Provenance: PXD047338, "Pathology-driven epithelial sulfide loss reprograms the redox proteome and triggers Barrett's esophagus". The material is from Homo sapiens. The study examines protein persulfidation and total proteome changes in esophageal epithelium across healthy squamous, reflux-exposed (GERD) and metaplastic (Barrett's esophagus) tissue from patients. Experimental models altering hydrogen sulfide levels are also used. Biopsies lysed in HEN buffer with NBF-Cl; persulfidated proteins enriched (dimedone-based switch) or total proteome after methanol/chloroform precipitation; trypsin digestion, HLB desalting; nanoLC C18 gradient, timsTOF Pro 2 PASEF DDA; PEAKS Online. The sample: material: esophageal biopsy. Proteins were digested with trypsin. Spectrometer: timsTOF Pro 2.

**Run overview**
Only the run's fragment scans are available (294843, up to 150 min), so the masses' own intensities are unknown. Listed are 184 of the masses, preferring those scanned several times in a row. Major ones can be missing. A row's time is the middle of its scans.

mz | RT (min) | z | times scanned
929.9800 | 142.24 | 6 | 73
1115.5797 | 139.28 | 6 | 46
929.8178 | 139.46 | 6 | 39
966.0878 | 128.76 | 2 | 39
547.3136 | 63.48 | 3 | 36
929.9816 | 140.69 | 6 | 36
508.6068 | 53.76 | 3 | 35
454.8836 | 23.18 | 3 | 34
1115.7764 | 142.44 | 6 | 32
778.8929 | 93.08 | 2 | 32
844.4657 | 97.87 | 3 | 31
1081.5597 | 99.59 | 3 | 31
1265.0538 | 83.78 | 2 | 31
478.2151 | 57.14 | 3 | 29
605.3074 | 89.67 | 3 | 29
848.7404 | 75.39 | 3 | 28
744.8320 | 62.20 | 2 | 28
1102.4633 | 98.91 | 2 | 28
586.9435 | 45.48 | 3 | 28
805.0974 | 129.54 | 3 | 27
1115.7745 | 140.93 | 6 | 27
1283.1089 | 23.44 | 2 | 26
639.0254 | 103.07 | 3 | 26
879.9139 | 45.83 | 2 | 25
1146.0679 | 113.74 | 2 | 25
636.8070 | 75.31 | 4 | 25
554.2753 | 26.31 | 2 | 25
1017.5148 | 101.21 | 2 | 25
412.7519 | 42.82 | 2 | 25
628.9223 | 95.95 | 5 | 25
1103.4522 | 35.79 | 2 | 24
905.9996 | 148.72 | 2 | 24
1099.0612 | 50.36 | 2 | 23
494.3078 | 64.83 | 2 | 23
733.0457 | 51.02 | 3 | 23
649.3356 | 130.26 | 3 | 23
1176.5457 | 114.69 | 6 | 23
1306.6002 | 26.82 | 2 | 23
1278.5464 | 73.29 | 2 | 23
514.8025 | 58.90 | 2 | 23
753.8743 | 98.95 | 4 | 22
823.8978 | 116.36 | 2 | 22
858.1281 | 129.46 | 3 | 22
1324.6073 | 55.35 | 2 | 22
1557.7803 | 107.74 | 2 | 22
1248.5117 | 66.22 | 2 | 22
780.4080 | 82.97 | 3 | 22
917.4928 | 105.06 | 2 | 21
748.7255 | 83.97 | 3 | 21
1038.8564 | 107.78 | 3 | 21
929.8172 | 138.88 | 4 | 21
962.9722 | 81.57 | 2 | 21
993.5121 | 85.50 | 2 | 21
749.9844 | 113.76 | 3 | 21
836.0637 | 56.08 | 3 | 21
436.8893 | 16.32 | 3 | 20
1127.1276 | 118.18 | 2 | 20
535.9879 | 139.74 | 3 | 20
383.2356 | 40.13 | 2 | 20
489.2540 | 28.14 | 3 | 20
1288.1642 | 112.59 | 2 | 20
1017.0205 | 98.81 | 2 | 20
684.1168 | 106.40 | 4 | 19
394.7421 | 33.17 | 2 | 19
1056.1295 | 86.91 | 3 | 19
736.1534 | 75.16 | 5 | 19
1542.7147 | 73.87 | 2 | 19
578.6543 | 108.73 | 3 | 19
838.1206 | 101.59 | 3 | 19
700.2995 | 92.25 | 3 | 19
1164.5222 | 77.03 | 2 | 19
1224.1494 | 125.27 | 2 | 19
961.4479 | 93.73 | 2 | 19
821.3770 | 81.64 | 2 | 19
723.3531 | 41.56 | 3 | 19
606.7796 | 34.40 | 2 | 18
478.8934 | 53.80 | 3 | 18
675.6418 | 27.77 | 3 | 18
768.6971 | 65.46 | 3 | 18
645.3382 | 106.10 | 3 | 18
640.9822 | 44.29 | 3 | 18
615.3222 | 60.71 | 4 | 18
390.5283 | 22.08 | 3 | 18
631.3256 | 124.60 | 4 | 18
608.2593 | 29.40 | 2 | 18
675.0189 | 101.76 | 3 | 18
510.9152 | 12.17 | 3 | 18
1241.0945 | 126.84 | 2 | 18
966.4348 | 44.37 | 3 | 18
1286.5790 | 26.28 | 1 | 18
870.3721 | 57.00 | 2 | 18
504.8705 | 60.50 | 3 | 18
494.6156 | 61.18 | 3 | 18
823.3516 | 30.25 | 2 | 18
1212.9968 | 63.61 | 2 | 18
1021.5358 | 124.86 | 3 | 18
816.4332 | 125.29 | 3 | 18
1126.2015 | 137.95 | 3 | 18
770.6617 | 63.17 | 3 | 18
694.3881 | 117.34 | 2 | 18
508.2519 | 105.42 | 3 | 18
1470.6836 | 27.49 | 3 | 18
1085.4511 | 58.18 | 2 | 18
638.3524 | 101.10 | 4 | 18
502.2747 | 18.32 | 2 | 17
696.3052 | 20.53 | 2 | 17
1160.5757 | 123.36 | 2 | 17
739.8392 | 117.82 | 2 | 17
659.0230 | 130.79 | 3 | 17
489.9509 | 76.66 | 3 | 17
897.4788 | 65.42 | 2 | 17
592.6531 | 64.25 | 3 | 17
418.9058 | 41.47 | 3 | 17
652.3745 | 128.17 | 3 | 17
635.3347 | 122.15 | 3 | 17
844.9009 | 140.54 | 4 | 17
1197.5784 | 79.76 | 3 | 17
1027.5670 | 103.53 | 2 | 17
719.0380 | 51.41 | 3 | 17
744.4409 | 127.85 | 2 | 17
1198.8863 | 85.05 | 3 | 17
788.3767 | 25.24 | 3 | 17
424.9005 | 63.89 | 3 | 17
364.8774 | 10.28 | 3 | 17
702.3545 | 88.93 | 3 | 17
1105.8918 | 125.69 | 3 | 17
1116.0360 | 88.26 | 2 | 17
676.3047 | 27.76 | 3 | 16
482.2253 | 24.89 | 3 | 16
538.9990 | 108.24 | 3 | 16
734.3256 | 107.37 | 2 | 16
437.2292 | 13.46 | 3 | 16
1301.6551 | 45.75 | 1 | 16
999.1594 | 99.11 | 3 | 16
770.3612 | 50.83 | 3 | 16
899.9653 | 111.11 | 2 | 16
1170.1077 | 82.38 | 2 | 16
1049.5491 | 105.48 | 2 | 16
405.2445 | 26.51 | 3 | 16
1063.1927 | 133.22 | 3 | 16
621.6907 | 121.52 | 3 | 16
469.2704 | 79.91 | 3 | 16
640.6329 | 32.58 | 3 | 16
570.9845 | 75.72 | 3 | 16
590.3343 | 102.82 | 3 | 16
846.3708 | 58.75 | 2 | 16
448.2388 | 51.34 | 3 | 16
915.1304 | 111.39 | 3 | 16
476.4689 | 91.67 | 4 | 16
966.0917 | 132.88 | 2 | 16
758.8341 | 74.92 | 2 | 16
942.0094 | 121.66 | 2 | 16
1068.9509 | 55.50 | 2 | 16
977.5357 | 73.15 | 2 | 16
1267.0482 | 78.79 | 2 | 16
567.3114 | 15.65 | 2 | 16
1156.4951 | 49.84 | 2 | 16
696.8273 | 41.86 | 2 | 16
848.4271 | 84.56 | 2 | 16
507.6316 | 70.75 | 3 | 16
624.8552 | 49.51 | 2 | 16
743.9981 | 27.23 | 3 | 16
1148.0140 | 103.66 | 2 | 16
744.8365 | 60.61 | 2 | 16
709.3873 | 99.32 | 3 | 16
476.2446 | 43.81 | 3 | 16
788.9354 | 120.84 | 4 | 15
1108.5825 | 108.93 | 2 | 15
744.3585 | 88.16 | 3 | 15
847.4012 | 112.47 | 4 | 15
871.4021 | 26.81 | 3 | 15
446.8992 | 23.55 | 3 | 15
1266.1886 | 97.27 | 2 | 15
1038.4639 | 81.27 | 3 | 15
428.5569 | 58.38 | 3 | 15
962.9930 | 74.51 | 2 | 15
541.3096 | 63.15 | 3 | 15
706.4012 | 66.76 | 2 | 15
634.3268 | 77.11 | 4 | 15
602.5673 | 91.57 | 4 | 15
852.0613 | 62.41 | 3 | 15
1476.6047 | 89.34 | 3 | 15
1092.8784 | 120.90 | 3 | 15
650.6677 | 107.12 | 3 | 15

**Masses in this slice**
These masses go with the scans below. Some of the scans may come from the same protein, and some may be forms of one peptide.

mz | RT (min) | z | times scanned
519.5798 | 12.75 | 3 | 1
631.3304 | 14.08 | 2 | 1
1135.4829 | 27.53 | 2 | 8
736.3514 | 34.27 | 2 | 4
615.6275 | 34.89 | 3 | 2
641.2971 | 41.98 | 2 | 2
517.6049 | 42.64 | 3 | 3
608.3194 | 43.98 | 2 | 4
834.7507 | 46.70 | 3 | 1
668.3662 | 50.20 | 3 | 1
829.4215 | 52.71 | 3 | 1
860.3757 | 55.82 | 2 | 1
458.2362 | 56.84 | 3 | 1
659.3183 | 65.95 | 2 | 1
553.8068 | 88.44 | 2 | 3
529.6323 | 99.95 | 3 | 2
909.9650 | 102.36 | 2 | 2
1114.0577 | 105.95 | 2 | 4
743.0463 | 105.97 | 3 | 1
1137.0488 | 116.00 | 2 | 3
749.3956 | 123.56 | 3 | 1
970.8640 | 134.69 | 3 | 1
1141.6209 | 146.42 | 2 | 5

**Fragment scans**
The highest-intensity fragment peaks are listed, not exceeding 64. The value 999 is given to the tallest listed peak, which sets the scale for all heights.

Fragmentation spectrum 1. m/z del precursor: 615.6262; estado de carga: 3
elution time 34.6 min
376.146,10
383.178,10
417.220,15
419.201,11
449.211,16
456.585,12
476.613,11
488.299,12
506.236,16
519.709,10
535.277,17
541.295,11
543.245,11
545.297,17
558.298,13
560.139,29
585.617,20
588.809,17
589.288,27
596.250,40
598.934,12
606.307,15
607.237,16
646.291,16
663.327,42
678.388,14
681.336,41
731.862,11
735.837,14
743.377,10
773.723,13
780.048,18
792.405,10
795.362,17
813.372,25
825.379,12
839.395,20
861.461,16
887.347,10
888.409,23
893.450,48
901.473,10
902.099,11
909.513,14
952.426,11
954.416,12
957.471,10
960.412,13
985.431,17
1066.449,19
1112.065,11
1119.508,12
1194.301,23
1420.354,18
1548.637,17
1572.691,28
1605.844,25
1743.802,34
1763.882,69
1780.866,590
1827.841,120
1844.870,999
Fragment annotation: 419.201 -> b6^2 | 449.211 -> b3 | 596.250 -> b4 | 663.327 -> y5-NH3 | 893.450 -> y7 | 952.426 -> b7 | 1066.449 -> b8 | 1119.508 -> y9-NH3 | 1844.870 -> precursor
Shortlist: {"RYEM[+15.9949]LQDNVEGYRR": 0.90}

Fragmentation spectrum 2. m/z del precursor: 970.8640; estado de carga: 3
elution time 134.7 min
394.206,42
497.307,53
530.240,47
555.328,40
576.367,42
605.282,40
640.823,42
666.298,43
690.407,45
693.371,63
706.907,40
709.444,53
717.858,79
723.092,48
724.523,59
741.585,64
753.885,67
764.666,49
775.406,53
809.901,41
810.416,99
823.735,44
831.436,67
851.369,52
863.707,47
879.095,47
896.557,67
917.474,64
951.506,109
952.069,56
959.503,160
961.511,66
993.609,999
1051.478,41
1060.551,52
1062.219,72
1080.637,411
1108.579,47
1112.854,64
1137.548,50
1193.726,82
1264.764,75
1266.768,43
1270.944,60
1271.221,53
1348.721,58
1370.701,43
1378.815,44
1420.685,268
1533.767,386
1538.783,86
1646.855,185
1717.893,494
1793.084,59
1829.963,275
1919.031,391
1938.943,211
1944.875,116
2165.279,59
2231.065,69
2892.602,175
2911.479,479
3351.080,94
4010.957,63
Fragment annotation: 394.206 -> PPAQ internal | 497.307 -> y9^2 | 896.557 -> y8 | 959.503 -> b20^2 | 993.609 -> y9 | 1051.478 -> b11 | 1080.637 -> y10 | 1193.726 -> y11 | 1264.764 -> y12 | 1420.685 -> b15 | 1533.767 -> b16 | 1646.855 -> b17 | 1717.893 -> b18
Shortlist: {"VKGFGGAM[+15.9949]TDAAALNILALSPPAQNLLLK": 0.90}

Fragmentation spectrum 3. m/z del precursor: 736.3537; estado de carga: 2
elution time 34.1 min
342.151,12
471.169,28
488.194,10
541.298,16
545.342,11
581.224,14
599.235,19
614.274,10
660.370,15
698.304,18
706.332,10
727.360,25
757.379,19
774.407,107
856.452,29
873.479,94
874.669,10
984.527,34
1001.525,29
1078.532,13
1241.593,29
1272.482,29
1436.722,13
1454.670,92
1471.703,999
Fragment annotation: 471.169 -> b4 | 545.342 -> y4 | 581.224 -> b5-H2O | 599.235 -> b5 | 660.370 -> y5 | 698.304 -> b6 | 727.360 -> precursor-H2O^2 | 757.379 -> y6-NH3 | 774.407 -> y6 | 856.452 -> y7-NH3 | 873.479 -> y7 | 984.527 -> y8-NH3 | 1001.525 -> y8 | 1241.593 -> y10-H2O | 1471.703 -> precursor
Shortlist: {"[-17.0265]-QTEEQVNDLKER": 0.90}

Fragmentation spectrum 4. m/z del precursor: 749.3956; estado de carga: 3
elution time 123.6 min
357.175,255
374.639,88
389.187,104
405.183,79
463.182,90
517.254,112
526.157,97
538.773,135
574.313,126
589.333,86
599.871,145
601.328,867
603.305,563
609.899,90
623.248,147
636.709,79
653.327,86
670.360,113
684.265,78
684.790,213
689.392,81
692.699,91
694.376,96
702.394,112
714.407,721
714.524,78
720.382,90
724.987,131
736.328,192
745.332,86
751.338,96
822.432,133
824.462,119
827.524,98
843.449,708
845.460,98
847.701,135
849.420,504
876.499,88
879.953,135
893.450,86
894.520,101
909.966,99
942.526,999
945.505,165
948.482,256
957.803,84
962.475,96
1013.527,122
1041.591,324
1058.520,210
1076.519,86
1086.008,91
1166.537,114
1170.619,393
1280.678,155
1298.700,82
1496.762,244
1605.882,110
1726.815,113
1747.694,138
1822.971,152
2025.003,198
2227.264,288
Fragment annotation: 357.175 -> VQE internal | 389.187 -> b3 | 601.328 -> y5 | 714.407 -> y6 | 736.328 -> b6 | 843.449 -> y7 | 849.420 -> b7 | 942.526 -> y8 | 948.482 -> b8 | 1041.591 -> y9 | 1058.520 -> b9-H2O | 1170.619 -> y10 | 1280.678 -> y11-H2O | 1298.700 -> y11
Shortlist: {"IM[+15.9949]QEAFLVQEVVELPVTER": 0.99}

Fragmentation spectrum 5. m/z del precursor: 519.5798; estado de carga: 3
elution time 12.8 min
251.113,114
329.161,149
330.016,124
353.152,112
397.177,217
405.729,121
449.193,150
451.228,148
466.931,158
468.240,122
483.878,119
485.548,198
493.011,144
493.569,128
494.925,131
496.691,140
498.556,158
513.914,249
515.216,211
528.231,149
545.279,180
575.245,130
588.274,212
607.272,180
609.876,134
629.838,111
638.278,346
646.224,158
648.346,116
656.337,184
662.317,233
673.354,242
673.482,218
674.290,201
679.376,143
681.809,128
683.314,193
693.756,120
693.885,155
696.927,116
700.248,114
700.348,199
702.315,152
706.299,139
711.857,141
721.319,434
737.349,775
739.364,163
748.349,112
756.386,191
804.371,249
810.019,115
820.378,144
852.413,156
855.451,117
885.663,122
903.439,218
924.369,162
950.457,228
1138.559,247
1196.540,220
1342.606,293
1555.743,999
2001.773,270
Fragment annotation: 451.228 -> b8-H2O^2 | 607.272 -> b5 | 638.278 -> y5 | 706.299 -> y12-NH3^2 | 721.319 -> b6 | 737.349 -> y6 | 756.386 -> b7-CH4SO | 820.378 -> b7 | 855.451 -> b8-CH4SO | 950.457 -> y8
Shortlist: {"KTETM[+15.9949]NVVM[+15.9949]ETNK": 0.90}

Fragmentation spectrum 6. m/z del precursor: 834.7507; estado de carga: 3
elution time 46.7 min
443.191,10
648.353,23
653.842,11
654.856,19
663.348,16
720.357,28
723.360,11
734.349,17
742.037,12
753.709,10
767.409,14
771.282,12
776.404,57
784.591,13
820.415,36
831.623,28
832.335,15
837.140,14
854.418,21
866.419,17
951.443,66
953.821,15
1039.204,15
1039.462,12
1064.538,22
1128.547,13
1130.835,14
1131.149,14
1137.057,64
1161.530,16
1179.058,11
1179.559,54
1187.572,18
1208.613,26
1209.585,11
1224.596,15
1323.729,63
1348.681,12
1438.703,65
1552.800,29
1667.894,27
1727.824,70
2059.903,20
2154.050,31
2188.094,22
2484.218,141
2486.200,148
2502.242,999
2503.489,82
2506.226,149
Fragment annotation: 653.842 -> b12-NH3^2 | 663.348 -> y6 | 720.357 -> y7 | 767.409 -> b14-H2O^2 | 776.404 -> b14^2 | 854.418 -> b16-H2O^2 | 951.443 -> y10 | 1064.538 -> y11 | 1128.547 -> y22-NH3^2 | 1137.057 -> y22^2 | 1161.530 -> y12-H2O | 1179.058 -> y23-NH3^2 | 1179.559 -> y12 | 1187.572 -> y23^2 | 1224.596 -> b11 | 1438.703 -> b13 | 2154.050 -> b22 | 2502.242 -> precursor
Shortlist: {"KTPVKEPNSENVDISSGGGVTGW[+15.9949]K": 0.35}

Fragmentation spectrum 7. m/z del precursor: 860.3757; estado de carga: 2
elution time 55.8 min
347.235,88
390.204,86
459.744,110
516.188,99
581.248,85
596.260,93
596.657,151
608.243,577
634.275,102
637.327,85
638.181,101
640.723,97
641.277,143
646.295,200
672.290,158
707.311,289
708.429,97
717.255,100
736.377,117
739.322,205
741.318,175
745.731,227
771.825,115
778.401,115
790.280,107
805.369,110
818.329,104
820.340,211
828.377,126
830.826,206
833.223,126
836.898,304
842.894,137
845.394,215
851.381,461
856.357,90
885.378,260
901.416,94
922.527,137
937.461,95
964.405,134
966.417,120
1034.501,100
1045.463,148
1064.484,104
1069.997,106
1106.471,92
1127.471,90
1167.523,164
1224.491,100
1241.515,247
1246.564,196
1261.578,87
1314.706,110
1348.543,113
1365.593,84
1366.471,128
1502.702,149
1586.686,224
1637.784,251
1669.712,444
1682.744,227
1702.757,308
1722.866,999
Fragment annotation: 608.243 -> y5 | 707.311 -> y6 | 828.377 -> precursor-CH4SO^2 | 885.378 -> b7 | 964.405 -> y8 | 1127.471 -> y9 | 1224.491 -> y10-NH3 | 1241.515 -> y10
Shortlist: {"AM[+15.9949]FINYEQVNM[+15.9949]GDR": 0.90}

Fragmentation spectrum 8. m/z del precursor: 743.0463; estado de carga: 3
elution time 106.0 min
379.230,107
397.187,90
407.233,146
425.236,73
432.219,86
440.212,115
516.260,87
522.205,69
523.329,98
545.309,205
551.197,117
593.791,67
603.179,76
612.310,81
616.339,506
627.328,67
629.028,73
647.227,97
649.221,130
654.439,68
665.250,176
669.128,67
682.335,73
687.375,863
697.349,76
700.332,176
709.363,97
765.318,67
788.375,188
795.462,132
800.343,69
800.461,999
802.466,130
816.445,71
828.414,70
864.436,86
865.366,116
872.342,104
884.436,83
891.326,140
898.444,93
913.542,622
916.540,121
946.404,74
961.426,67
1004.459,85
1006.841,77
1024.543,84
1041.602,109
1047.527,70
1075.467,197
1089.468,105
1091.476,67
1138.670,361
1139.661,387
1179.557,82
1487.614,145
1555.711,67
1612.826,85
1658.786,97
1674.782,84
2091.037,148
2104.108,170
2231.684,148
Fragment annotation: 425.236 -> b4 | 432.219 -> y3 | 522.205 -> VQM[+15.9949]M[+15.9949] internal | 551.197 -> QM[+15.9949]M[+15.9949]Q internal | 616.339 -> y5 | 687.375 -> y6 | 700.332 -> b6 | 800.461 -> y7 | 913.542 -> y8 | 1041.602 -> y9 | 1089.468 -> b9
Shortlist: {"[-17.0265]-QLTVQM[+15.9949]M[+15.9949]QNPQILAALQER": 0.99}

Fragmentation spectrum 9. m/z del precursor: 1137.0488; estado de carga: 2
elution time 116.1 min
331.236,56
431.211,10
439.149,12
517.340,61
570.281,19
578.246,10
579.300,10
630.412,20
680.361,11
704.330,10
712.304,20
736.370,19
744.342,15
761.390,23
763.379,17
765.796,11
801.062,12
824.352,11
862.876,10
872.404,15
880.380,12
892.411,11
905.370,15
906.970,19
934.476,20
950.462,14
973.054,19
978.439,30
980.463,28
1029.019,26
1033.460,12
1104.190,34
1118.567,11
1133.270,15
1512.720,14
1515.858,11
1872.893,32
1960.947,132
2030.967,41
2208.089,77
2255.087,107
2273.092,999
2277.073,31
Fragment annotation: 331.236 -> y3 | 517.340 -> y5 | 630.412 -> y6 | 978.439 -> b9 | 980.463 -> y17^2 | 1872.893 -> y16 | 2030.967 -> y18 | 2273.092 -> precursor
Shortlist: {"EIASTLM[+15.9949]ESEM[+31.9898]MEILSVLAK": 0.20, "EIASTLM[+15.9949]ESEMM[+31.9898]EILSVLAK": 0.20}
The fragments leave the site open.

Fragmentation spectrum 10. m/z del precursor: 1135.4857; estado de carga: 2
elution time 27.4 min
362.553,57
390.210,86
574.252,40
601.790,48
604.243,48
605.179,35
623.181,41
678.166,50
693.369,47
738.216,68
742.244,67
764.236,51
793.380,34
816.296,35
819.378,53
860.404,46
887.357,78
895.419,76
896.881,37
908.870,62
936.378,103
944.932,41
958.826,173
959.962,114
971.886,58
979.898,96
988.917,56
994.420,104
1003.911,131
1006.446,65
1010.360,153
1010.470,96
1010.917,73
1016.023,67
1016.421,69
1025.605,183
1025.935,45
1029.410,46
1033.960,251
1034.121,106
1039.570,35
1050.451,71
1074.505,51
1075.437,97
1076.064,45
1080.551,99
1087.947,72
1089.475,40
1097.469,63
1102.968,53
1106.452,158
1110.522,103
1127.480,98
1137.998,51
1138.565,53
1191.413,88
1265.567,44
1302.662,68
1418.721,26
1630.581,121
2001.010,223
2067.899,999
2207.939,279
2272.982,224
Fragment annotation: no assignments
Shortlist: no peptide assigned

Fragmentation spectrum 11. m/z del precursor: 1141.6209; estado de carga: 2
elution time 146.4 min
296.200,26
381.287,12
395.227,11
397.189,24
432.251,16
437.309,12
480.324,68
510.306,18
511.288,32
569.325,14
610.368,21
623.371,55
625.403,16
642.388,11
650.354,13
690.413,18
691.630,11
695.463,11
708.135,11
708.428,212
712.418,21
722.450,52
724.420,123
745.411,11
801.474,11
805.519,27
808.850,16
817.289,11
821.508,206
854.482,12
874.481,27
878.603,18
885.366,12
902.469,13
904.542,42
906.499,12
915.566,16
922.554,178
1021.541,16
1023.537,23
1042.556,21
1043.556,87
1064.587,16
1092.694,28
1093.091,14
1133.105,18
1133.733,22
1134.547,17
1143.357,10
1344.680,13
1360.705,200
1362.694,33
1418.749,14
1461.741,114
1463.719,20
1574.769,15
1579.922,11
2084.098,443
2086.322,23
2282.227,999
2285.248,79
Fragment annotation: 296.200 -> b3 | 432.251 -> y4 | 480.324 -> b5 | 690.413 -> b7-H2O | 708.428 -> b7 | 745.411 -> y7 | 821.508 -> b8 | 904.542 -> b9-H2O | 922.554 -> b9 | 1021.541 -> y9 | 1042.556 -> y19^2 | 1133.105 -> precursor-NH3^2 | 1360.705 -> y12 | 1461.741 -> y13 | 2084.098 -> y19 | 2282.227 -> precursor
Shortlist: {"VVPLADIITPNQFEAELLSGR": 0.90}

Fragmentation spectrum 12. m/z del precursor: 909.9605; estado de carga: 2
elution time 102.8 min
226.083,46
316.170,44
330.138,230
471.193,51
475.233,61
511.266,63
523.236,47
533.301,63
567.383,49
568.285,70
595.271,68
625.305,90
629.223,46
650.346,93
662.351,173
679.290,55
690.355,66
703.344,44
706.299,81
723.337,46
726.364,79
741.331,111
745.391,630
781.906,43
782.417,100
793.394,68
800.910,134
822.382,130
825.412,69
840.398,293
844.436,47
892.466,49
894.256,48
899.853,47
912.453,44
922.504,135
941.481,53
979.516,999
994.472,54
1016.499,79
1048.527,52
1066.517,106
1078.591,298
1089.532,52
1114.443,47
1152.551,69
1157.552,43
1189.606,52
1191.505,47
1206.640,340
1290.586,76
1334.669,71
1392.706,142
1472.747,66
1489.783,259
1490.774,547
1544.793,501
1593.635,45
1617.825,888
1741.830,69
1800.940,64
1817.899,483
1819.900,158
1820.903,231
Fragment annotation: 330.138 -> b3 | 511.266 -> PWQV internal | 533.301 -> y5 | 568.285 -> PWQVG internal | 595.271 -> b5-H2O | 662.351 -> y6 | 741.331 -> b6 | 745.391 -> y13^2 | 800.910 -> y14-NH3^2 | 822.382 -> b7-H2O | 840.398 -> b7 | 844.436 -> y15-NH3^2 | 922.504 -> y8 | 979.516 -> y9 | 1078.591 -> y10 | 1157.552 -> b10 | 1189.606 -> y11-NH3 | 1206.640 -> y11 | 1392.706 -> y12 | 1472.747 -> y13-NH3 | 1489.783 -> y13 | 1617.825 -> y14
Shortlist: {"NSQPWQVGLFEGTSLR": 0.99}

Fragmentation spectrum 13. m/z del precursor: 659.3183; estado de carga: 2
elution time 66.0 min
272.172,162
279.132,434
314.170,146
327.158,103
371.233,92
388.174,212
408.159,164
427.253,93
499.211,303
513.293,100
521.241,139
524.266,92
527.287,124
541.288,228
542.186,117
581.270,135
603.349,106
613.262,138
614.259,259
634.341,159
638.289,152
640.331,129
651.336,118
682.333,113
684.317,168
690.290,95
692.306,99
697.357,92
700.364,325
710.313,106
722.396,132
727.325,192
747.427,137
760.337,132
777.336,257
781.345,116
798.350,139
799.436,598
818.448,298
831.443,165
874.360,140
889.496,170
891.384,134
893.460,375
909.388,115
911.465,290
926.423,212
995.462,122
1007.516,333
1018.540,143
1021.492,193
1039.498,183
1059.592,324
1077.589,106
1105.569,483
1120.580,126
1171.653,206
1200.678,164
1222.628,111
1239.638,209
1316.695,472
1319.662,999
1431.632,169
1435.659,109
Fragment annotation: 279.132 -> y2 | 314.170 -> b3 | 427.253 -> b4 | 524.266 -> b5-NH3 | 541.288 -> b5 | 777.336 -> y7 | 874.360 -> y8-NH3 | 891.384 -> y8 | 1021.492 -> b10-H2O | 1039.498 -> b10
Shortlist: {"AIEINPDSAQPY": 0.85}

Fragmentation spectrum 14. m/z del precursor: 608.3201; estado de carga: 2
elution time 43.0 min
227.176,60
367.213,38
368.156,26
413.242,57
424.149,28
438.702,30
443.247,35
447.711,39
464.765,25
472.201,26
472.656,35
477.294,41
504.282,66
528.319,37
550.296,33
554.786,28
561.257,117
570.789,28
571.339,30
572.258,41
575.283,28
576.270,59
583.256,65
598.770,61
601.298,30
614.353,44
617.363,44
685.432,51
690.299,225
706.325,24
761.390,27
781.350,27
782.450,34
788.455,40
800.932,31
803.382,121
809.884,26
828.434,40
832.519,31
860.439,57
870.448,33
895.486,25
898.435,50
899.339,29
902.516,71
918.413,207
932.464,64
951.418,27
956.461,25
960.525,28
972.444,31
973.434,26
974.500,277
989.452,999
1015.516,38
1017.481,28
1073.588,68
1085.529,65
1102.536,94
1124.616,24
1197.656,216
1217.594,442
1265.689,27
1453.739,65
Fragment annotation: 227.176 -> b2 | 413.242 -> b4 | 561.257 -> y4 | 690.299 -> y5 | 803.382 -> y6 | 918.413 -> y7 | 972.444 -> y8-NH3 | 989.452 -> y8 | 1085.529 -> y9-NH3 | 1102.536 -> y9
Shortlist: {"IIADLEEEQR": 0.90}

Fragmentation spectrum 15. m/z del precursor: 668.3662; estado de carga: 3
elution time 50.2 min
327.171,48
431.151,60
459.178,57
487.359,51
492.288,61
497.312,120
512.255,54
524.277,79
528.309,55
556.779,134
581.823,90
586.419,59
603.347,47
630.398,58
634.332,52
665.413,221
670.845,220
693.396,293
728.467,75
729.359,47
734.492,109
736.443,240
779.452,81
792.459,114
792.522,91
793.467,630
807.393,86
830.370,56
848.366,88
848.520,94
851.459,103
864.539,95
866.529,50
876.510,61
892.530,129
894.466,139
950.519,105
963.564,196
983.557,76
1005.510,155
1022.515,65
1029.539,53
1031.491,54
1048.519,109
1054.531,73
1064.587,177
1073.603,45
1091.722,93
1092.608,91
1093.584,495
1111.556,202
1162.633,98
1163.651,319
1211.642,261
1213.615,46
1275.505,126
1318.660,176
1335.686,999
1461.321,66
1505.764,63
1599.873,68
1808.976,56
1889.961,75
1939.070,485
Fragment annotation: 497.312 -> b4 | 524.277 -> b11-NH3^2 | 634.332 -> y12^2 | 665.413 -> b6 | 693.396 -> y6 | 728.467 -> y7-CH4SO | 729.359 -> b14^2 | 736.443 -> b7 | 792.459 -> y7 | 793.467 -> b8 | 864.539 -> a9 | 892.530 -> b9 | 1054.531 -> y9 | 1064.587 -> b11 | 1111.556 -> y10 | 1211.642 -> b12 | 1889.961 -> y18
Shortlist: {"LNRLPAAGVGDM[+15.9949]VM[+15.9949]ATVKK": 0.99}

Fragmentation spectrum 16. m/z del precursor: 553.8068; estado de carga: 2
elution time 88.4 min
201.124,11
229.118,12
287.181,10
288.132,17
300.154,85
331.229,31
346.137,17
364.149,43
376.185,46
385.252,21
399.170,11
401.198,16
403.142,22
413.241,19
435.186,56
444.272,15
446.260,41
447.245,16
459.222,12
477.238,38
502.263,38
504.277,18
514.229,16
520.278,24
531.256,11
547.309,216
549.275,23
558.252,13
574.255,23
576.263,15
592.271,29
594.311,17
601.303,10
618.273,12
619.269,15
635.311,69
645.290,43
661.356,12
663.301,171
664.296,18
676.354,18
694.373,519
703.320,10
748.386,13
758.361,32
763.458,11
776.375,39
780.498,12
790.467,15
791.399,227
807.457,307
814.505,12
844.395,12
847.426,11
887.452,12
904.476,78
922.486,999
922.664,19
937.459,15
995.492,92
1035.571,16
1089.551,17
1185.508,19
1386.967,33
Fragment annotation: 201.124 -> ID-CO internal | 229.118 -> ID internal | 300.154 -> b3 | 331.229 -> y3 | 346.137 -> FTD-H2O internal | 364.149 -> FTD internal | 376.185 -> DLF internal | 413.241 -> b4 | 435.186 -> FTDA internal | 446.260 -> y4 | 547.309 -> y5 | 661.356 -> b6 | 676.354 -> y6-H2O | 694.373 -> y6 | 748.386 -> a7 | 758.361 -> b7-H2O | 776.375 -> b7 | 807.457 -> y7 | 847.426 -> b8 | 904.476 -> y8-H2O | 922.486 -> y8 | 1035.571 -> y9
Shortlist: {"AIDLFTDAIK": 0.99}

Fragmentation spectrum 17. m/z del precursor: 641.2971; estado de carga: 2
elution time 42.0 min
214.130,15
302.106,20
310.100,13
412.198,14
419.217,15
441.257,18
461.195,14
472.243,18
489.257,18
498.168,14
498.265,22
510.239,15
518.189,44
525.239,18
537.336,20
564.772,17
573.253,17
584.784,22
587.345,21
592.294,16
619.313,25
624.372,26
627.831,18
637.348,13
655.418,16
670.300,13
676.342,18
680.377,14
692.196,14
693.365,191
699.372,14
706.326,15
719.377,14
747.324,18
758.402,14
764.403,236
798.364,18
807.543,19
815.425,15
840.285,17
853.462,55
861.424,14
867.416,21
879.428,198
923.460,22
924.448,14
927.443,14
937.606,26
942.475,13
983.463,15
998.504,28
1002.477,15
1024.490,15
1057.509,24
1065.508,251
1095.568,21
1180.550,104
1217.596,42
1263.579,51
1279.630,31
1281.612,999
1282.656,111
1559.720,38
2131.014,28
Fragment annotation: 214.130 -> y2-H2O | 518.189 -> b4 | 619.313 -> y5-NH3 | 676.342 -> y6-NH3 | 693.365 -> y6 | 764.403 -> y7 | 861.424 -> y8-H2O | 879.428 -> y8 | 1065.508 -> y9
Shortlist: {"TDWDAGFKEGR": 0.99}

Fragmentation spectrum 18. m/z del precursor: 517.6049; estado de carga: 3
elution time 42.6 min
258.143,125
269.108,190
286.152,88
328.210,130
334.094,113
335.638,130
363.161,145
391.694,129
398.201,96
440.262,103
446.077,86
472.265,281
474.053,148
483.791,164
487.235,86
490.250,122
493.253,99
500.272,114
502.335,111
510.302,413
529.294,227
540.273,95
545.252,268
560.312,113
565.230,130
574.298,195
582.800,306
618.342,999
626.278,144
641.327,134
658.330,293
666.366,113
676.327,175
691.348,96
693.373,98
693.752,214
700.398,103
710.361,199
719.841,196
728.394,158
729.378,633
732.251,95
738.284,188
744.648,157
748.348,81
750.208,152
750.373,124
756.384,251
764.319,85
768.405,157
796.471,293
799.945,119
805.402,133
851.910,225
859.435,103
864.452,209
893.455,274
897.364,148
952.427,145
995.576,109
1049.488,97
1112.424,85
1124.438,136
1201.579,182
Fragment annotation: 258.143 -> y2-H2O | 500.272 -> y4-NH3 | 529.294 -> b5 | 618.342 -> y5 | 658.330 -> b6 | 710.361 -> y12-H2O^2 | 728.394 -> y6-H2O | 729.378 -> y6-NH3 | 805.402 -> b7 | 893.455 -> y7
Shortlist: {"LKESAEFQTQLEK": 0.90}

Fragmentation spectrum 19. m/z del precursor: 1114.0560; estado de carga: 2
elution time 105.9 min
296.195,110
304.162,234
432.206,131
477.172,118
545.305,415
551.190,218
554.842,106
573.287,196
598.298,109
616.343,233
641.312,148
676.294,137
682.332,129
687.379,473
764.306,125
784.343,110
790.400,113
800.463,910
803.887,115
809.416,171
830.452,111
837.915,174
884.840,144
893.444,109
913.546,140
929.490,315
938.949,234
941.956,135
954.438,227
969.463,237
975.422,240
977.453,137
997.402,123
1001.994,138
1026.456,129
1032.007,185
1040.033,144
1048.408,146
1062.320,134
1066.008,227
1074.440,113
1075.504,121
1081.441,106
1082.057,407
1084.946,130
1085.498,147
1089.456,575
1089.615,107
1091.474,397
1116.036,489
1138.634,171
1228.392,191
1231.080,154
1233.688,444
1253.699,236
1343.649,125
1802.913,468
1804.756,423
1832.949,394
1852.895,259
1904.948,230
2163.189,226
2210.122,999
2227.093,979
Same neutral mass as scan 8, in a different charge state and at about the same time. Shared peaks include that scan's b9, y5, y6, y7 and y8.
Fragment annotation: 304.162 -> y2 | 545.305 -> y4 | 616.343 -> y5 | 682.332 -> b6-H2O | 687.379 -> y6 | 800.463 -> y7 | 837.915 -> y14^2 | 893.444 -> y15-NH3^2 | 913.546 -> y8 | 975.422 -> b8 | 1001.994 -> y17^2 | 1089.456 -> b9 | 1802.913 -> y15
Shortlist: {"[-17.0265]-QLTVQM[+15.9949]M[+15.9949]QNPQILAALQER": 0.99}

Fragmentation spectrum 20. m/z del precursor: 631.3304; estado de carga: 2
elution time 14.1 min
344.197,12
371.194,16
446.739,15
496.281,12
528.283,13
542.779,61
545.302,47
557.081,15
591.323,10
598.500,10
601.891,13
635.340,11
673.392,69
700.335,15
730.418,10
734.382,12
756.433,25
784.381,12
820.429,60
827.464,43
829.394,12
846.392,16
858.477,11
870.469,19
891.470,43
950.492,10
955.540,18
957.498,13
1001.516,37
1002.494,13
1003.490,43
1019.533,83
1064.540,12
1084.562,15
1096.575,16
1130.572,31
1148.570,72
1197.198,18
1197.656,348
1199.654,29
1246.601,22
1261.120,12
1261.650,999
Fragment annotation: 371.194 -> b3 | 528.283 -> y4-NH3 | 545.302 -> y4 | 673.392 -> y5 | 700.335 -> b6-NH3 | 756.433 -> y6-CH4SO | 820.429 -> y6 | 846.392 -> b7 | 891.470 -> y7 | 1001.516 -> y8-H2O | 1002.494 -> y8-NH3 | 1019.533 -> y8 | 1130.572 -> y9-H2O | 1148.570 -> y9 | 1261.650 -> precursor
Shortlist: {"LEQAM[+15.9949]KEIQR": 0.99}

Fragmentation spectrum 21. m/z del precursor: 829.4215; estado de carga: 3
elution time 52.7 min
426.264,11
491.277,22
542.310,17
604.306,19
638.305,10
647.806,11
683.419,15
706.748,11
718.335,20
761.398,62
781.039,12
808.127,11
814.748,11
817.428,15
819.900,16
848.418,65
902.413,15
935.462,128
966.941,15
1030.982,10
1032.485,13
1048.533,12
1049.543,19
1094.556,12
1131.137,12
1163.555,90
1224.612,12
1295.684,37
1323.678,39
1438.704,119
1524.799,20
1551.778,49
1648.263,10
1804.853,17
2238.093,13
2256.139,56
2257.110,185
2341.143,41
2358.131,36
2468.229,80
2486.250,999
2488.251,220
Fragment annotation: 426.264 -> b4 | 491.277 -> b9^2 | 604.306 -> b11-NH3^2 | 683.419 -> b6 | 761.398 -> y8 | 819.900 -> b15^2 | 848.418 -> y9 | 902.413 -> y18^2 | 935.462 -> y10 | 966.941 -> y19^2 | 1030.982 -> y20^2 | 1048.533 -> y11 | 1163.555 -> y12 | 1224.612 -> b11 | 1295.684 -> a12 | 1323.678 -> b12 | 1438.704 -> b13 | 1551.778 -> b14 | 2257.110 -> y22 | 2341.143 -> y23-NH3 | 2358.131 -> y23
Shortlist: {"KTPVKEPNSENVDISSGGGVTGWK": 0.99}

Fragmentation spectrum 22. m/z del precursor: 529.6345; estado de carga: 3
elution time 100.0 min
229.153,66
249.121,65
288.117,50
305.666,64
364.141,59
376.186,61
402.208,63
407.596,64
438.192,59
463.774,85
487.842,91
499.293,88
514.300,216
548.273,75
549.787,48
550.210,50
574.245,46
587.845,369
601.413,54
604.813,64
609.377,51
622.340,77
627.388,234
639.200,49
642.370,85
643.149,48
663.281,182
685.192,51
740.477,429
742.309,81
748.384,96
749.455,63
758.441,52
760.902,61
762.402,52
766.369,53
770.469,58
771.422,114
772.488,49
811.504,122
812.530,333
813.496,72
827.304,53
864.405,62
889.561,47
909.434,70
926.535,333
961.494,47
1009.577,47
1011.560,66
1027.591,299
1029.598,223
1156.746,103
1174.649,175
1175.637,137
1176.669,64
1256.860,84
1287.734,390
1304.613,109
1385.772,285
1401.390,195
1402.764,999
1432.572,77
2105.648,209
Against scan 16, this peptide measures about 480.28 Da heavier. Shifted by that mass: that scan's y3 to 811.504 (y7 here), y4 to 926.535 (y8 here), y5 to 1027.591 (y9 here), y6 to 1174.649 (y10 here), y7 to 1287.734 (y11 here).
Fragment annotation: 249.121 -> FT internal | 288.117 -> TDA internal | 376.186 -> DLF internal | 463.774 -> y8^2 | 499.293 -> y4 | 514.300 -> y9^2 | 627.388 -> y5 | 740.477 -> y6 | 758.441 -> y13^2 | 811.504 -> y7 | 926.535 -> y8 | 1009.577 -> y9-H2O | 1027.591 -> y9 | 1174.649 -> y10 | 1287.734 -> y11 | 1402.764 -> y12
Shortlist: {"AIDLFTDAIKLNPR": 0.99}

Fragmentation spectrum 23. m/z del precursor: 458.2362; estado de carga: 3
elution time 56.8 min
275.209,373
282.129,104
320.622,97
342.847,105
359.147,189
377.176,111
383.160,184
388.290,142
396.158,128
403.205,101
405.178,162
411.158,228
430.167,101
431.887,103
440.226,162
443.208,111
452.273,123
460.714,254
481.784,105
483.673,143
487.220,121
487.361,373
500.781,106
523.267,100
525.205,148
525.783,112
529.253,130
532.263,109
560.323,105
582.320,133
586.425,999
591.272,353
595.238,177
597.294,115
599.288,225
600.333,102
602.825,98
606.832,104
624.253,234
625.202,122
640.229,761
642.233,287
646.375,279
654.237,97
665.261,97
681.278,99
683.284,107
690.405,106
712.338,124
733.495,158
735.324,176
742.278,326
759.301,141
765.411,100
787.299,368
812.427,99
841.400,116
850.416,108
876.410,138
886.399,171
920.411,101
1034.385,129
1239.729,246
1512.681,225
Fragment annotation: 275.209 -> y2 | 388.290 -> y3 | 487.220 -> b5 | 487.361 -> y4 | 500.781 -> y8^2 | 586.425 -> y5 | 733.495 -> y6 | 787.299 -> b7
Shortlist: {"TAAENEFVVLKK with an aluminium ion in place of three protons (+23.958 Da) (unlocalised)": 0.90}

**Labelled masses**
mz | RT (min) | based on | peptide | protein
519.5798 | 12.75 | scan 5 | KTETM[+15.9949]NVVM[+15.9949]ETNK | TPR
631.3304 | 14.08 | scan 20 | LEQAM[+15.9949]KEIQR | TPR
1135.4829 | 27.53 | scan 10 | unlabelled | -
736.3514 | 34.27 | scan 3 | [-17.0265]-QTEEQVNDLKER | TPR
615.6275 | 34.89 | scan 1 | RYEM[+15.9949]LQDNVEGYRR | TPR
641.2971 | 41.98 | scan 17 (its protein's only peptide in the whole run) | TDWDAGFKEGR | NCBP2 (rests on one peptide)
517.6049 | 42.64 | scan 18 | LKESAEFQTQLEK | TPR
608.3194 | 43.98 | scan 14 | IIADLEEEQR | UTRN
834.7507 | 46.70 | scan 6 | KTPVKEPNSENVDISSGGGVTGW[+15.9949]K (only a guess) | RAB10, if the peptide is right
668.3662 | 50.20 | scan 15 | LNRLPAAGVGDM[+15.9949]VM[+15.9949]ATVKK | RPL23
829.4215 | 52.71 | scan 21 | KTPVKEPNSENVDISSGGGVTGWK | RAB10
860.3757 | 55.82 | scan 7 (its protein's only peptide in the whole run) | AM[+15.9949]FINYEQVNM[+15.9949]GDR | LCMT1 (rests on one peptide)
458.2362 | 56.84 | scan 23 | TAAENEFVVLKK, carrying an aluminium ion in place of three protons (+23.958 Da) at an undetermined site | KRT7 (or a close relative)
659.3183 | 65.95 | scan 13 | AIEINPDSAQPY | ST13 (or a close relative)
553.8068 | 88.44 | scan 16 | AIDLFTDAIK | ST13 (or a close relative)
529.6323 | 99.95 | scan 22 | AIDLFTDAIKLNPR | ST13 (or a close relative)
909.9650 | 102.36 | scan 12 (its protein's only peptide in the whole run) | NSQPWQVGLFEGTSLR | KLK12 (rests on one peptide)
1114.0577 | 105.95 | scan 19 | [-17.0265]-QLTVQM[+15.9949]M[+15.9949]QNPQILAALQER | NAP1L1
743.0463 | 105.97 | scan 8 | [-17.0265]-QLTVQM[+15.9949]M[+15.9949]QNPQILAALQER | NAP1L1
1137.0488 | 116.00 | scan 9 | EIASTLM[+15.9949]ESEM[+31.9898]MEILSVLAK (only a guess) | UNC45A, if the peptide is right
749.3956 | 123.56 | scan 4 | IM[+15.9949]QEAFLVQEVVELPVTER | TBC1D10A
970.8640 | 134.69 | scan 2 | VKGFGGAM[+15.9949]TDAAALNILALSPPAQNLLLK | GBA1
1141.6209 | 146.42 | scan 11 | VVPLADIITPNQFEAELLSGR | PDXK

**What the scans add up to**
- Scans 1, 3, 5, 18 and 20: 5 peptides of Nucleoprotein TPR (TPR, P12270). These scans cover residues 458-467, 724-737, 943-954, 994-1006 and 1265-1277 of its 2363 residues.
- Scans 13, 16 and 22: 3 peptides of Hsc70-interacting protein (ST13, P50502). These scans cover residues 133-146 and 174-185 of its 369 residues. Each could also come from a close relative.